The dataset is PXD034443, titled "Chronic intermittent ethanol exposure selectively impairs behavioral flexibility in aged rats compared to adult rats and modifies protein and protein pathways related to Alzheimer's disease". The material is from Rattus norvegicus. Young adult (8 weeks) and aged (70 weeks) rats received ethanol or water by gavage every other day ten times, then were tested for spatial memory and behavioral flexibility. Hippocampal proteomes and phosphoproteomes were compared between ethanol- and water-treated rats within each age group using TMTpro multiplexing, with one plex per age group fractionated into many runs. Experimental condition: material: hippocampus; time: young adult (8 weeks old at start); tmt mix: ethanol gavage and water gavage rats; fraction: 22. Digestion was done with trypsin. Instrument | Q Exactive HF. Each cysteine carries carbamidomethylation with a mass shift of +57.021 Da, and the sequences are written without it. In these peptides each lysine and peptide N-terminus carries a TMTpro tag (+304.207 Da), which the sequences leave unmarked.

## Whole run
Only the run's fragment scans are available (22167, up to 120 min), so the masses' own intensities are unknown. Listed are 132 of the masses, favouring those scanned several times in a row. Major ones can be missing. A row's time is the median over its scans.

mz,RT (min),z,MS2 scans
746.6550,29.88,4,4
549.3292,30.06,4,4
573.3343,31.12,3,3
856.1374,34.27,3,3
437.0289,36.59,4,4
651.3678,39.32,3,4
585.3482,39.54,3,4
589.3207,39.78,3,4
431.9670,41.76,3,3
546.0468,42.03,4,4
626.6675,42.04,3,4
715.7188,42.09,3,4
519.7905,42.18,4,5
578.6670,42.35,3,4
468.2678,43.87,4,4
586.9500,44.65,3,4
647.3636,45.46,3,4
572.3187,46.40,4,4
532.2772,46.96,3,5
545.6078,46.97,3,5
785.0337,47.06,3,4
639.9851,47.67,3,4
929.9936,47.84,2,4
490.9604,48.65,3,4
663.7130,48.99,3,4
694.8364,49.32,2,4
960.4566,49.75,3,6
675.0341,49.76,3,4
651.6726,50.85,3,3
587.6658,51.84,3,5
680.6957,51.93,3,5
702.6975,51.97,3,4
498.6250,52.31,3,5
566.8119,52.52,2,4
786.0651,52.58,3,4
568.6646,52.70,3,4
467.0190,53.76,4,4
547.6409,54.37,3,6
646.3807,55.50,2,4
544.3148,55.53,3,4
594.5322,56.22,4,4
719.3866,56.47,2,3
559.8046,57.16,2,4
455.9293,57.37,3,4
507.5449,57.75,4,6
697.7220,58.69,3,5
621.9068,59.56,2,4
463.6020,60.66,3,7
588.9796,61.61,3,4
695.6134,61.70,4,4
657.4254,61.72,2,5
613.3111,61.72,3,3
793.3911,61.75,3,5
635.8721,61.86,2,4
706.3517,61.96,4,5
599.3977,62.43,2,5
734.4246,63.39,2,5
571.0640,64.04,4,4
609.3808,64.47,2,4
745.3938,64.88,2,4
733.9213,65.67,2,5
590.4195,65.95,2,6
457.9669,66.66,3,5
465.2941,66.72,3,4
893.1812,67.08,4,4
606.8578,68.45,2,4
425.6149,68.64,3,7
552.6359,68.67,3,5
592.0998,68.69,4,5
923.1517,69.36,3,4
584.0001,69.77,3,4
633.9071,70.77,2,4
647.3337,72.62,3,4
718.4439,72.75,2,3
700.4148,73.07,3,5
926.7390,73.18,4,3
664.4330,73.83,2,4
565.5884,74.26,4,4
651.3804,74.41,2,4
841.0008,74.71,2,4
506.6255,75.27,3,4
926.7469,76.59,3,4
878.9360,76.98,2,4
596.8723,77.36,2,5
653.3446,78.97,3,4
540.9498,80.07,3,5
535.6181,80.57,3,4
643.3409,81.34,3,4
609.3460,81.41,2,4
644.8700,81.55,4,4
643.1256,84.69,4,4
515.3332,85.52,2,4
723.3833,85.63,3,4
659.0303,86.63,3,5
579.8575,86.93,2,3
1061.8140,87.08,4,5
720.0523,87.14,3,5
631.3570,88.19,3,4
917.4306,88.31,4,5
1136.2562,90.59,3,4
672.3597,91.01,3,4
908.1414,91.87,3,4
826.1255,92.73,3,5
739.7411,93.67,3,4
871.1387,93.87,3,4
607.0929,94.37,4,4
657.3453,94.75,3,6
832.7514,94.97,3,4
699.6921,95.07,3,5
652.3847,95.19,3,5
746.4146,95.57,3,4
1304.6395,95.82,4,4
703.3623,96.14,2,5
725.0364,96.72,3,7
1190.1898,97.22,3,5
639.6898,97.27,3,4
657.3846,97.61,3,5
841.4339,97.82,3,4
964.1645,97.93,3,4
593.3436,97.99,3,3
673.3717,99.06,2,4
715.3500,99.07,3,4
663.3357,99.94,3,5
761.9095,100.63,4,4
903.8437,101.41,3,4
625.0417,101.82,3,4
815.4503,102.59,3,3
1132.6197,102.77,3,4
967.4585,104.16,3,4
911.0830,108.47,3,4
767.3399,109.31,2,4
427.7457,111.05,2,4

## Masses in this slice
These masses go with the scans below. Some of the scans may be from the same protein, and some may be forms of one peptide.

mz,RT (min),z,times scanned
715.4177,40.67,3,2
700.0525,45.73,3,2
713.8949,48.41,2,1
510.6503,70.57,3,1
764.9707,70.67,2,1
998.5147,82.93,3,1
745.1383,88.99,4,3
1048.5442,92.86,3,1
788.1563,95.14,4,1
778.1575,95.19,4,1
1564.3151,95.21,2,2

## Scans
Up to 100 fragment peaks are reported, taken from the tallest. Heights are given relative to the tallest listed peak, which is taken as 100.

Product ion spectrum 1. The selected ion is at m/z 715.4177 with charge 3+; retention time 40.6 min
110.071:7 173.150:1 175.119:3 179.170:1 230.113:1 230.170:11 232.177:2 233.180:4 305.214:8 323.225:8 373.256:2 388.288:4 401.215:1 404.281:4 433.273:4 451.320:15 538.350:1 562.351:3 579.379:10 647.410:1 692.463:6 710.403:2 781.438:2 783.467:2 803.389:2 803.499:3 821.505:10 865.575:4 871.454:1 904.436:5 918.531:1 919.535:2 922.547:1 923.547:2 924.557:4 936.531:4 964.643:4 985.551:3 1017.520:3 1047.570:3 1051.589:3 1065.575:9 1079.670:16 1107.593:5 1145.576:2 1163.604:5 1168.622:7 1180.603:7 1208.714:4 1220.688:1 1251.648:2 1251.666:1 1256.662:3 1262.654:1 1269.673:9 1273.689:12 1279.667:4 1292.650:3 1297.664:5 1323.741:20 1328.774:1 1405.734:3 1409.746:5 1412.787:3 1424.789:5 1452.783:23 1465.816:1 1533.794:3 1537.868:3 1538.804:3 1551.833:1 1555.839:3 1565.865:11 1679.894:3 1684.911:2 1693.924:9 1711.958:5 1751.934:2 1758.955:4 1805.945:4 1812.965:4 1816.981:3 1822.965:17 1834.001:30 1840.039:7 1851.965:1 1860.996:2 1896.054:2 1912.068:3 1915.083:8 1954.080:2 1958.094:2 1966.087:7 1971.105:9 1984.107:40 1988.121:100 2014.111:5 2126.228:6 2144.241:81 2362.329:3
Ranked matches:
1) QKVDEDEIQK (prob. 99%)
Protein: Transcription initiation factor TFIID subunit 11 (Taf11, Q5U1X0)
Identified fragments: 451.320: y1; 579.379: y2; 692.463: y3; 821.505: y4; 936.531: y5; 1065.575: y6; 1180.603: y7; 1279.667: y8; 1711.958: y9; 433.273: b1; 865.575: b2; 964.643: b3; 1079.670: b4; 1208.714: b5; 1323.741: b6; 1452.783: b7; 1565.865: b8; 1693.924: b9; 562.351: y2-NH3; 803.499: y4-H2O; 1047.570: y6-H2O; 1262.654: y8-NH3; 1424.789: a7; 1537.868: a8; 2144.241: precursor; 305.214: intact tag

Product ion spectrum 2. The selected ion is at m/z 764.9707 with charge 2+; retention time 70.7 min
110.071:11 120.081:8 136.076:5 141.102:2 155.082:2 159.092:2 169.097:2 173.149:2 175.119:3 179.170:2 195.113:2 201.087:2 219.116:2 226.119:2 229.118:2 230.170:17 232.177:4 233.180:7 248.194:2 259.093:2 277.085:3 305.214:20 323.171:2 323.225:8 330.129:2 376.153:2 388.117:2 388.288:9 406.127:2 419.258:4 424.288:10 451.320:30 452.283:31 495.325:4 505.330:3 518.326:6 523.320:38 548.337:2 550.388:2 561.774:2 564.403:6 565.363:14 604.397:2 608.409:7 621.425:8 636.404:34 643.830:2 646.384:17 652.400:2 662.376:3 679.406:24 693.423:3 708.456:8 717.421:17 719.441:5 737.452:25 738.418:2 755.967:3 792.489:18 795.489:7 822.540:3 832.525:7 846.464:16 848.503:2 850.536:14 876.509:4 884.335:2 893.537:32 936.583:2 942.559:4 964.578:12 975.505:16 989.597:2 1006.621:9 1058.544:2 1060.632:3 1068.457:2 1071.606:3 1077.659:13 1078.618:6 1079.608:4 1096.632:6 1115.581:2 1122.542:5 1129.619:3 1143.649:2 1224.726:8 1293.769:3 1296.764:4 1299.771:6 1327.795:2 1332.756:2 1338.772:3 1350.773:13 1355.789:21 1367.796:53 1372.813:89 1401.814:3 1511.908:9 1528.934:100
Ranked matches:
1) FAITLNNK (prob. 99%)
Protein: F-box only protein 7 (Fbxo7, Q68FS3)
Identified fragments: 451.320: y1; 565.363: y2; 679.406: y3; 792.489: y4; 893.537: y5; 1006.621: y6; 1077.659: y7; 452.283: b1; 523.320: b2; 636.404: b3; 737.452: b4; 850.536: b5; 964.578: b6; 1078.618: b7; 548.337: y2-NH3; 662.376: y3-NH3; 876.509: y5-NH3; 989.597: y6-NH3; 719.441: b4-H2O; 832.525: b5-H2O; 424.288: a1; 495.325: a2; 608.409: a3; 822.540: a5; 936.583: a6; 755.967: precursor-H2O²⁺; 1528.934: precursor; 120.081: Imm-F; 305.214: intact tag

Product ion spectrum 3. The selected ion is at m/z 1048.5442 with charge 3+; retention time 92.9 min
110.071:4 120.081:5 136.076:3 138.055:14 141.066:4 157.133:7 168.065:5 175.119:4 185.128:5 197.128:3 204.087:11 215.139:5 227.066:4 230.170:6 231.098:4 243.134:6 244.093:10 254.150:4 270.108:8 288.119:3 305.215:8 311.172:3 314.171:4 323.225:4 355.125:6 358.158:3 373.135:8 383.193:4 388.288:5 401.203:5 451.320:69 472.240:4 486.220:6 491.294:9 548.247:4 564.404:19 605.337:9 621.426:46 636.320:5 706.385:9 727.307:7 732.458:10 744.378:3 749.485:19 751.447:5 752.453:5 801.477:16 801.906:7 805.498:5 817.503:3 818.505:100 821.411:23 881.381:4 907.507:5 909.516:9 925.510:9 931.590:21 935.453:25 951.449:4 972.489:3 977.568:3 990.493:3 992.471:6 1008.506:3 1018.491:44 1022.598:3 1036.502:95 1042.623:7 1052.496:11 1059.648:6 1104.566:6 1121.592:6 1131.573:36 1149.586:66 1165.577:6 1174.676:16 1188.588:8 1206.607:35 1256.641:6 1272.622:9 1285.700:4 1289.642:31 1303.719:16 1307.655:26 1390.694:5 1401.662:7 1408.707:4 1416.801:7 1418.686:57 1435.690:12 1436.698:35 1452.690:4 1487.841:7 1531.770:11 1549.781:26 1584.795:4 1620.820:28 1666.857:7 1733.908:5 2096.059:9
Ranked matches: no confident match

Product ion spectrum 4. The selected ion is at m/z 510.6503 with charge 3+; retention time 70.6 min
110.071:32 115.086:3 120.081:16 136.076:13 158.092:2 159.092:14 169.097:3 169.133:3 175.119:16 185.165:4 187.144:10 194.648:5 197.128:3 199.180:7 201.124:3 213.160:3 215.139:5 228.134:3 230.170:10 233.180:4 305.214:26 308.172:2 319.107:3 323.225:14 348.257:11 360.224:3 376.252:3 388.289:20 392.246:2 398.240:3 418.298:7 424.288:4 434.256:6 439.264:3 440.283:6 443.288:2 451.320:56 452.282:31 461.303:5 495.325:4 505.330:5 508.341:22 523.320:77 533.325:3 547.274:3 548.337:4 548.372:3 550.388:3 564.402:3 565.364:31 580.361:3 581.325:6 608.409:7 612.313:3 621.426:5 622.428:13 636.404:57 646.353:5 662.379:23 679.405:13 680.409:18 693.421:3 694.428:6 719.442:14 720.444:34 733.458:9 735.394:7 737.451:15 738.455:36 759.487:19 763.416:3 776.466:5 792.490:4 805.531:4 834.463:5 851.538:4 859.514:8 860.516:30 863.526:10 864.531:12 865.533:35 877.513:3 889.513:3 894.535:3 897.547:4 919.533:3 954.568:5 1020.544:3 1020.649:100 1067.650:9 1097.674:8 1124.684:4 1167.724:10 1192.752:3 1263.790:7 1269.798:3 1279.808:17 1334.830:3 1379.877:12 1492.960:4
Ranked matches:
1) FAITLNNK selected as M+1 (prob. 99%)
Protein: F-box only protein 7 (Fbxo7, Q68FS3)
Identified fragments: 451.320: y1; 565.364: y2; 679.405: y3; 792.490: y4; 452.282: b1; 523.320: b2; 636.404: b3; 737.451: b4; 548.337: y2-NH3; 662.379: y3-NH3; 719.442: b4-H2O; 424.288: a1; 495.325: a2; 608.409: a3; 120.081: Imm-F; 305.214: intact tag; 680.409: y3 isotope; 720.444: b4-H2O isotope; 738.455: b4 isotope

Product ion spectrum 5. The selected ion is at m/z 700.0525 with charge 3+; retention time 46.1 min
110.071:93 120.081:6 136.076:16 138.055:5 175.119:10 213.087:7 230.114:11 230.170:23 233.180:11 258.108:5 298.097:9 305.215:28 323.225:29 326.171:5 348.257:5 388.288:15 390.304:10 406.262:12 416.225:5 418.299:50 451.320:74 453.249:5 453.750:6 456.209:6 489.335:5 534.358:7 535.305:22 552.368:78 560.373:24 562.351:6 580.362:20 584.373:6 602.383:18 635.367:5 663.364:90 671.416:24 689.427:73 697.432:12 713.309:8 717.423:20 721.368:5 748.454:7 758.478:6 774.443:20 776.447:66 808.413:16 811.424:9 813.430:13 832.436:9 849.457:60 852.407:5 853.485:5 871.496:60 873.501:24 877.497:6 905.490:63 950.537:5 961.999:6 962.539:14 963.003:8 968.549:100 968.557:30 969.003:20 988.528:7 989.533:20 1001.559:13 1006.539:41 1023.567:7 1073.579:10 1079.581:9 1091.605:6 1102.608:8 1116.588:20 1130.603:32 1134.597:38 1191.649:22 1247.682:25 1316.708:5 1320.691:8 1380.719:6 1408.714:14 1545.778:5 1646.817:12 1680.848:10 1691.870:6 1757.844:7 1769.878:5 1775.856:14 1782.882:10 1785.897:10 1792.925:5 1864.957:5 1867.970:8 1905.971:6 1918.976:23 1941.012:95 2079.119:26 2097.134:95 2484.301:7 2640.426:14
Ranked matches:
1) LPSVGDQEPPGHEK (prob. 99%)
Protein: Solute carrier family 7 member 11 (Slc7a11, A0ABK0LY33)
Identified fragments: 451.320: y1; 580.362: y2; 717.423: y3; 774.443: y4; 871.496: y5; 968.549: y6; 1680.848: y13; 418.299: b1; 602.383: b3; 758.478: b5; 873.501: b6; 1001.559: b7; 1130.603: b8; 562.351: y2-H2O; 853.485: y5-H2O; 950.537: y6-H2O; 1079.581: y7-H2O; 584.373: b3-H2O; 390.304: a1; 1102.608: a8; 456.209: PSVGD internal; 110.071: Imm-H; 305.215: intact tag

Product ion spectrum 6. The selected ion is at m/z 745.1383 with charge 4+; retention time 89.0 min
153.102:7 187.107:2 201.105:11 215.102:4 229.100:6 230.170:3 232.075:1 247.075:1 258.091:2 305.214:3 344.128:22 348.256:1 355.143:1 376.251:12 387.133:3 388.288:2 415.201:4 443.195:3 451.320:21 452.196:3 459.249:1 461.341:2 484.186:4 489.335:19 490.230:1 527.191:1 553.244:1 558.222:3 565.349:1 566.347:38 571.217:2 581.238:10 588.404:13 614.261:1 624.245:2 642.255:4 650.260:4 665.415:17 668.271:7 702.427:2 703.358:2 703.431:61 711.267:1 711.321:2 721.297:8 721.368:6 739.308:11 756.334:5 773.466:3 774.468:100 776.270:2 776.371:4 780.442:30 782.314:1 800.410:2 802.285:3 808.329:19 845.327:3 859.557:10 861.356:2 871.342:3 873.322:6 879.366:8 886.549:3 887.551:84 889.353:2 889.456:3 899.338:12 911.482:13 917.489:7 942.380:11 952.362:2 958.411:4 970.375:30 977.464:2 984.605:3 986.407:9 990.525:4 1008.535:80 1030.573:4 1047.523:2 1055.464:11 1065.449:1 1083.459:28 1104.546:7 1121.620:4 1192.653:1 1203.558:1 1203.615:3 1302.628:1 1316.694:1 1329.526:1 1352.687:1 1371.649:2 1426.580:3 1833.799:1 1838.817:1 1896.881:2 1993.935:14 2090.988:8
Ranked matches:
1) AIVDALPPPCESACALPMDVDK (prob. 99%)
Protein: inorganic diphosphatase (Ppa1, Q499R7)
Identified fragments: 451.320: y1; 566.347: y2; 665.415: y3; 780.442: y4; 911.482: y5; 1008.535: y6; 1121.620: y7; 1192.653: y8; 1352.687: y9; 1896.881: y14; 1993.935: y15; 2090.988: y16; 376.251: b1; 489.335: b2; 588.404: b3; 703.431: b4; 774.468: b5; 887.551: b6; 984.605: b7; 990.525: y6-H2O; 703.358: y10-H2O²⁺; 348.256: a1; 461.341: a2; 859.557: a6; 187.107: VD-CO internal; 201.105: PM-CO internal; 215.102: VD internal; 229.100: PM internal; 232.075: AC internal; 247.075: MD internal; 258.091: PC internal; 344.128: PMD internal; 355.143: PPC internal; 387.133: PCE internal; 443.195: PMDV internal; 452.196: PPPC internal; 484.186: PPCE internal; 558.222: PMDVD internal; 571.217: PPCES internal; 581.238: PPPCE internal; 642.255: PPCESA internal; 668.271: PPPCES internal; 305.214: intact tag
Probable co-eluting peptide: GEETPVIVGSALCALEQR, charge 3, m/z 745.07; its peaks: 721.368: b4; 776.371: y6; 889.456: y7; 917.489: b6; 1030.573: b7; 1047.523: y9; 1104.546: y10; 1203.615: y11; 1316.694: y12

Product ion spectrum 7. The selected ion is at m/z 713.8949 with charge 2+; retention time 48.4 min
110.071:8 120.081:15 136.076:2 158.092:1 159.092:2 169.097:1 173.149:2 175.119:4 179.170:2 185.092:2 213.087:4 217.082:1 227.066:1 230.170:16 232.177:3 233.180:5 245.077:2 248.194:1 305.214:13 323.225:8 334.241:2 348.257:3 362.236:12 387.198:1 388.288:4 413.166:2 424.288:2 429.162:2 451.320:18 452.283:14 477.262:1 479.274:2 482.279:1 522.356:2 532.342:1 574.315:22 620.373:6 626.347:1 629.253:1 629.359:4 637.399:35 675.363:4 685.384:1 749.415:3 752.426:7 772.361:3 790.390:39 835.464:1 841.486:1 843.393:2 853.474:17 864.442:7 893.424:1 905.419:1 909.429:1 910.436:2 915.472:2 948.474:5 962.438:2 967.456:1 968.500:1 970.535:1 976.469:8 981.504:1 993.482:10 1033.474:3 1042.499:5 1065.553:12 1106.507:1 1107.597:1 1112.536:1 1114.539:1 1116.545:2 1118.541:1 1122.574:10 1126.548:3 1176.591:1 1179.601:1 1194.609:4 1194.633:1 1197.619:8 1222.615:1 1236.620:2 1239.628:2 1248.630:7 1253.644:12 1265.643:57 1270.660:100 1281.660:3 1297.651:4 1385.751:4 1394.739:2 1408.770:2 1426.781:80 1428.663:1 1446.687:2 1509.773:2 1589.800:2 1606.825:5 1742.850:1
Ranked matches:
1) GPDTDWK (prob. 99%)
Protein: F-box only protein 7 (Fbxo7, Q68FS3)
Identified fragments: 451.320: y1; 637.399: y2; 752.426: y3; 853.474: y4; 968.500: y5; 1065.553: y6; 362.236: b1; 574.315: b3; 675.363: b4; 790.390: b5; 976.469: b6; 620.373: y2-NH3; 835.464: y4-H2O; 334.241: a1; 948.474: a6; 1426.781: precursor; 429.162: PDTD internal; 159.092: Imm-W; 305.214: intact tag

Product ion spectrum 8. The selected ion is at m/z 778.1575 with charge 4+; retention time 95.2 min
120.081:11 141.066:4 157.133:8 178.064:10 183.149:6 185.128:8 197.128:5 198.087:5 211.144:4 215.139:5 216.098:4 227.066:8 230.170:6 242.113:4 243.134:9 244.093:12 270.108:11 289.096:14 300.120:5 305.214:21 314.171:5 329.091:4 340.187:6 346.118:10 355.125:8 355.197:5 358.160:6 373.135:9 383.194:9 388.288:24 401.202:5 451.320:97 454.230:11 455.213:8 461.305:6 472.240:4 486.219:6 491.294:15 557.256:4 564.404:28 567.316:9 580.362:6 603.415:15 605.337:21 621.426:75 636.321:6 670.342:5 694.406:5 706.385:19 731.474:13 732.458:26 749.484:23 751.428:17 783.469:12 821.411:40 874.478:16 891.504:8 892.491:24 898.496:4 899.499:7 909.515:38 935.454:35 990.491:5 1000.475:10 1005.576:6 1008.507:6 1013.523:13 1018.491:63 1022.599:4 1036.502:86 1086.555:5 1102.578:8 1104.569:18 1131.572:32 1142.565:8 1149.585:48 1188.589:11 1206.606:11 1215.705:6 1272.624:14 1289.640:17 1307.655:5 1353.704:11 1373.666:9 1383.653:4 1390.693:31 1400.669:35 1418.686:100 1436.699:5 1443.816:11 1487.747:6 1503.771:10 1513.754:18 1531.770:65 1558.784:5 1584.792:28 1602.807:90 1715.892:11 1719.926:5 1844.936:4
Ranked matches: no reliable match

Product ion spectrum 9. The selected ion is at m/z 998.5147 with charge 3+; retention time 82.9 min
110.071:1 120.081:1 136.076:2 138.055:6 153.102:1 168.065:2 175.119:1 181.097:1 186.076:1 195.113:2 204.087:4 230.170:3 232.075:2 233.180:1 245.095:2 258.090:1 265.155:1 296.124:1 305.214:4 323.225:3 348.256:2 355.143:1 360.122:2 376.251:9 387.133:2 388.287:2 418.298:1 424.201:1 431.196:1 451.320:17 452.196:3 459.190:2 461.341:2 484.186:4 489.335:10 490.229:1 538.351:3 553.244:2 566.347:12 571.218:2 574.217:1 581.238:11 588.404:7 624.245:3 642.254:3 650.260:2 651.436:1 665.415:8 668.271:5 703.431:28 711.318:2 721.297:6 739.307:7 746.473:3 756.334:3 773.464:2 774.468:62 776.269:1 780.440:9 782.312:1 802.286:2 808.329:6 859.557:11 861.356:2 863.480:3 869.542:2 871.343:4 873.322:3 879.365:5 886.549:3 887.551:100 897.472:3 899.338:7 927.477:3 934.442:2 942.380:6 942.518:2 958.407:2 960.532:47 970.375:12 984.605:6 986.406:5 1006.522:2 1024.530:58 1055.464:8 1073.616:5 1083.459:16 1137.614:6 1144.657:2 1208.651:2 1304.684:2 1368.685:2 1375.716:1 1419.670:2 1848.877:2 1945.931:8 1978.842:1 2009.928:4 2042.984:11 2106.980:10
Relative to scan 6, the neutral mass is about 16.00 Da heavier. The peaks in common include that scan's b4, b5, b6, b7, y1, y2, y3 and y4. Moved by the same mass: that scan's y5 to 927.477, y6 to 1024.530, y7 to 1137.614, y8 to 1208.651, y9 to 1368.685.
Ranked matches:
1) AIVDALPPPCESACALPM(ox)DVDK (prob. 99%)
Protein: inorganic diphosphatase (Ppa1, Q499R7)
Identified fragments: 451.320: y1; 566.347: y2; 665.415: y3; 780.440: y4; 927.477: y5; 1024.530: y6; 1137.614: y7; 1208.651: y8; 1368.685: y9; 2009.928: y15; 2106.980: y16; 376.251: b1; 489.335: b2; 588.404: b3; 703.431: b4; 774.468: b5; 887.551: b6; 984.605: b7; 863.480: y5-CH4SO; 960.532: y6-CH4SO; 1006.522: y6-H2O; 1073.616: y7-CH4SO; 1144.657: y8-CH4SO; 1304.684: y9-CH4SO; 1375.716: y10-CH4SO; 1848.877: y14-CH4SO; 1945.931: y15-CH4SO; 2042.984: y16-CH4SO; 869.542: b6-H2O; 348.256: a1; 461.341: a2; 746.473: a5; 859.557: a6; 195.113: PP internal; 232.075: AC internal; 245.095: PM(ox) internal; 258.090: PC internal; 355.143: PPC internal; 360.122: PM(ox)D internal; 387.133: PCE internal; 452.196: PPPC internal; 459.190: PM(ox)DV internal; 484.186: PPCE internal; 571.218: PPCES internal; 574.217: PM(ox)DVD internal; 581.238: PPPCE internal; 642.254: PPCESA internal; 668.271: PPPCES internal; 305.214: intact tag

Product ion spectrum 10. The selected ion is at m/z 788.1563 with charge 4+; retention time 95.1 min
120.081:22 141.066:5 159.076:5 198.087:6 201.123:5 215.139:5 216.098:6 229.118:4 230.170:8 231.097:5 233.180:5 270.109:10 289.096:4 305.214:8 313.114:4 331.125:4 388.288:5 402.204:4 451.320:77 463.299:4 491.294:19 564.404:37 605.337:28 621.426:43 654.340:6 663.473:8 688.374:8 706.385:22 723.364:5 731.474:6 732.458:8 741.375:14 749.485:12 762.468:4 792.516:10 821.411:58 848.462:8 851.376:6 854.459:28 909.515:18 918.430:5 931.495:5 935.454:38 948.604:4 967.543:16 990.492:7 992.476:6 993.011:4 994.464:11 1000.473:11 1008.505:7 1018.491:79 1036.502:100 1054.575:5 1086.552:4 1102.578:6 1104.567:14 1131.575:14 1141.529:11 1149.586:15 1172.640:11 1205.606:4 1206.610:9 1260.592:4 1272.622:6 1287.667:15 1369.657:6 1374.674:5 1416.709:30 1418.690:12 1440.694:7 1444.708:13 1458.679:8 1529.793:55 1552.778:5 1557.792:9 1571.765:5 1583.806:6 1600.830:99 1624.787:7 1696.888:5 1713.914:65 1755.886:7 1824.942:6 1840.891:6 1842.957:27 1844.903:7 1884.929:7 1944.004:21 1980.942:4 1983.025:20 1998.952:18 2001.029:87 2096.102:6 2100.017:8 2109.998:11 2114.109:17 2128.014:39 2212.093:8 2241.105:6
Ranked matches:
1) WNTDNTLGTEIAIEDQICQGLK + a sodium ion in place of a proton (+21.982 Da) (site open) (prob. 90%)
Protein: Non-selective voltage-gated ion channel VDAC2 (Vdac2, P81155)
Identified fragments: 451.320: y1; 564.404: y2; 621.426: y3; 749.485: y4; 909.515: y5; 1287.667: y8; 1416.709: y9; 1529.793: y10; 1600.830: y11; 1713.914: y12; 1842.957: y13; 1944.004: y14; 2001.029: y15; 2114.109: y16; 491.294: b1; 605.337: b2; 706.385: b3; 821.411: b4; 935.454: b5; 1036.502: b6; 1149.586: b7; 1206.610: b8; 2128.014: b16; 2241.105: b17; 731.474: y4-H2O; 732.458: y4-NH3; 1583.806: y11-NH3; 1696.888: y12-NH3; 848.462: y12-H2O²⁺; 1824.942: y13-H2O; 1983.025: y15-H2O; 2096.102: y16-H2O; 688.374: b3-H2O; 918.430: b5-NH3; 1018.491: b6-H2O; 1131.575: b7-H2O; 1418.690: b10-H2O; 2109.998: b16-H2O; 463.299: a1; 1008.505: a6; 2100.017: a16; 141.066: GT-H2O internal; 159.076: GT internal; 198.087: NT-H2O internal; 215.139: TL internal; 216.098: NT internal; 231.097: TE internal; 289.096: CQ internal; 313.114: NTD-H2O internal; 331.125: NTD internal; 305.214: intact tag

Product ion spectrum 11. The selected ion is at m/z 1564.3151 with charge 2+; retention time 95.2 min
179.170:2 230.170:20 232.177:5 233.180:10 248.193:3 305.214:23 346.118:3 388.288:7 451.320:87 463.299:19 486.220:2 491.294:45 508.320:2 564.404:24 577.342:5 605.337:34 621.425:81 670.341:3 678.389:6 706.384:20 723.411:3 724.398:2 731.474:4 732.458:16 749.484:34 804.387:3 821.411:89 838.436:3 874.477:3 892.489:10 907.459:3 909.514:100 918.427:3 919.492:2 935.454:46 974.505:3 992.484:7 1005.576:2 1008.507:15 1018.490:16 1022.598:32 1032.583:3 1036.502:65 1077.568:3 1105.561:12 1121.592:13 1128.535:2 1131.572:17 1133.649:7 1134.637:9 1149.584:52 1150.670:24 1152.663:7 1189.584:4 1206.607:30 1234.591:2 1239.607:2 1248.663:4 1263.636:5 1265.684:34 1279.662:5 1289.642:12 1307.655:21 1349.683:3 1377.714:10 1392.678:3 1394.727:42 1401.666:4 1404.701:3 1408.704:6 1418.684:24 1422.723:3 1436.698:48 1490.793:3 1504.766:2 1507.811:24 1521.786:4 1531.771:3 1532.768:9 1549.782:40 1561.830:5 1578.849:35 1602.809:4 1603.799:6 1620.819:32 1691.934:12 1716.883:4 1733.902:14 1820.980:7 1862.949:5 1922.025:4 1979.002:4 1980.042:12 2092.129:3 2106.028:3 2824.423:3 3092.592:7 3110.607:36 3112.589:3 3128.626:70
Compared with scan 10, the neutral mass is about 21.98 Da lighter. Recurring here: scan 10's b6, b7, b8, y1, y2, y3, y4 and y5. Moved by the same mass: scan 10's b16 to 2106.028, y8 to 1265.684, y9 to 1394.727, y10 to 1507.811, y11 to 1578.849.
Ranked matches:
1) WNTDNTLGTEIAIEDQICQGLK (prob. 99%)
Protein: Non-selective voltage-gated ion channel VDAC2 (Vdac2, P81155)
Identified fragments: 451.320: y1; 564.404: y2; 621.425: y3; 749.484: y4; 909.514: y5; 1022.598: y6; 1265.684: y8; 1394.727: y9; 1507.811: y10; 1578.849: y11; 1691.934: y12; 1820.980: y13; 1922.025: y14; 2092.129: y16; 491.294: b1; 605.337: b2; 706.384: b3; 821.411: b4; 935.454: b5; 1036.502: b6; 1149.584: b7; 1206.607: b8; 1307.655: b9; 1436.698: b10; 1549.782: b11; 1620.819: b12; 1733.902: b13; 1862.949: b14; 2106.028: b16; 731.474: y4-H2O; 732.458: y4-NH3; 892.489: y5-NH3; 1005.576: y6-NH3; 1248.663: y8-NH3; 1490.793: y10-NH3; 1561.830: y11-NH3; 804.387: b4-NH3; 918.427: b5-NH3; 1018.490: b6-H2O; 1131.572: b7-H2O; 1189.584: b8-NH3; 1289.642: b9-H2O; 1418.684: b10-H2O; 1531.771: b11-H2O; 1532.768: b11-NH3; 1602.809: b12-H2O; 1603.799: b12-NH3; 1716.883: b13-NH3; 463.299: a1; 577.342: a2; 678.389: a3; 907.459: a5; 1008.507: a6; 1121.592: a7; 1279.662: a9; 1408.704: a10; 1521.786: a11; 346.118: CQG internal; 486.220: IEDQ internal; 305.214: intact tag

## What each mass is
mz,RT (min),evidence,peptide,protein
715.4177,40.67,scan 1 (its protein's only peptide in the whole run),QKVDEDEIQK,Taf11 (rests on one peptide)
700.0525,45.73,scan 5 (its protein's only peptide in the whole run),LPSVGDQEPPGHEK,Slc7a11 (rests on one peptide)
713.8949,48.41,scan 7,GPDTDWK,Fbxo7
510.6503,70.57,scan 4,FAITLNNK selected as M+1,Fbxo7
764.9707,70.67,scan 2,FAITLNNK,Fbxo7
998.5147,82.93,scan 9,AIVDALPPPCESACALPM(ox)DVDK,Ppa1
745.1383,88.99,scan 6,AIVDALPPPCESACALPMDVDK,Ppa1
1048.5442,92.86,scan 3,unknown,-
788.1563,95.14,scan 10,"WNTDNTLGTEIAIEDQICQGLK plus a sodium ion in place of a proton (+21.982 Da), site not determined",Vdac2
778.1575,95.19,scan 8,unknown,-
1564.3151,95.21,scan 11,WNTDNTLGTEIAIEDQICQGLK,Vdac2

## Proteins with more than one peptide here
- Scans 2, 4 and 7: 2 peptides of F-box only protein 7 (Fbxo7, Q68FS3). These scans cover residues 46-53 and 387-393 of its 522 residues.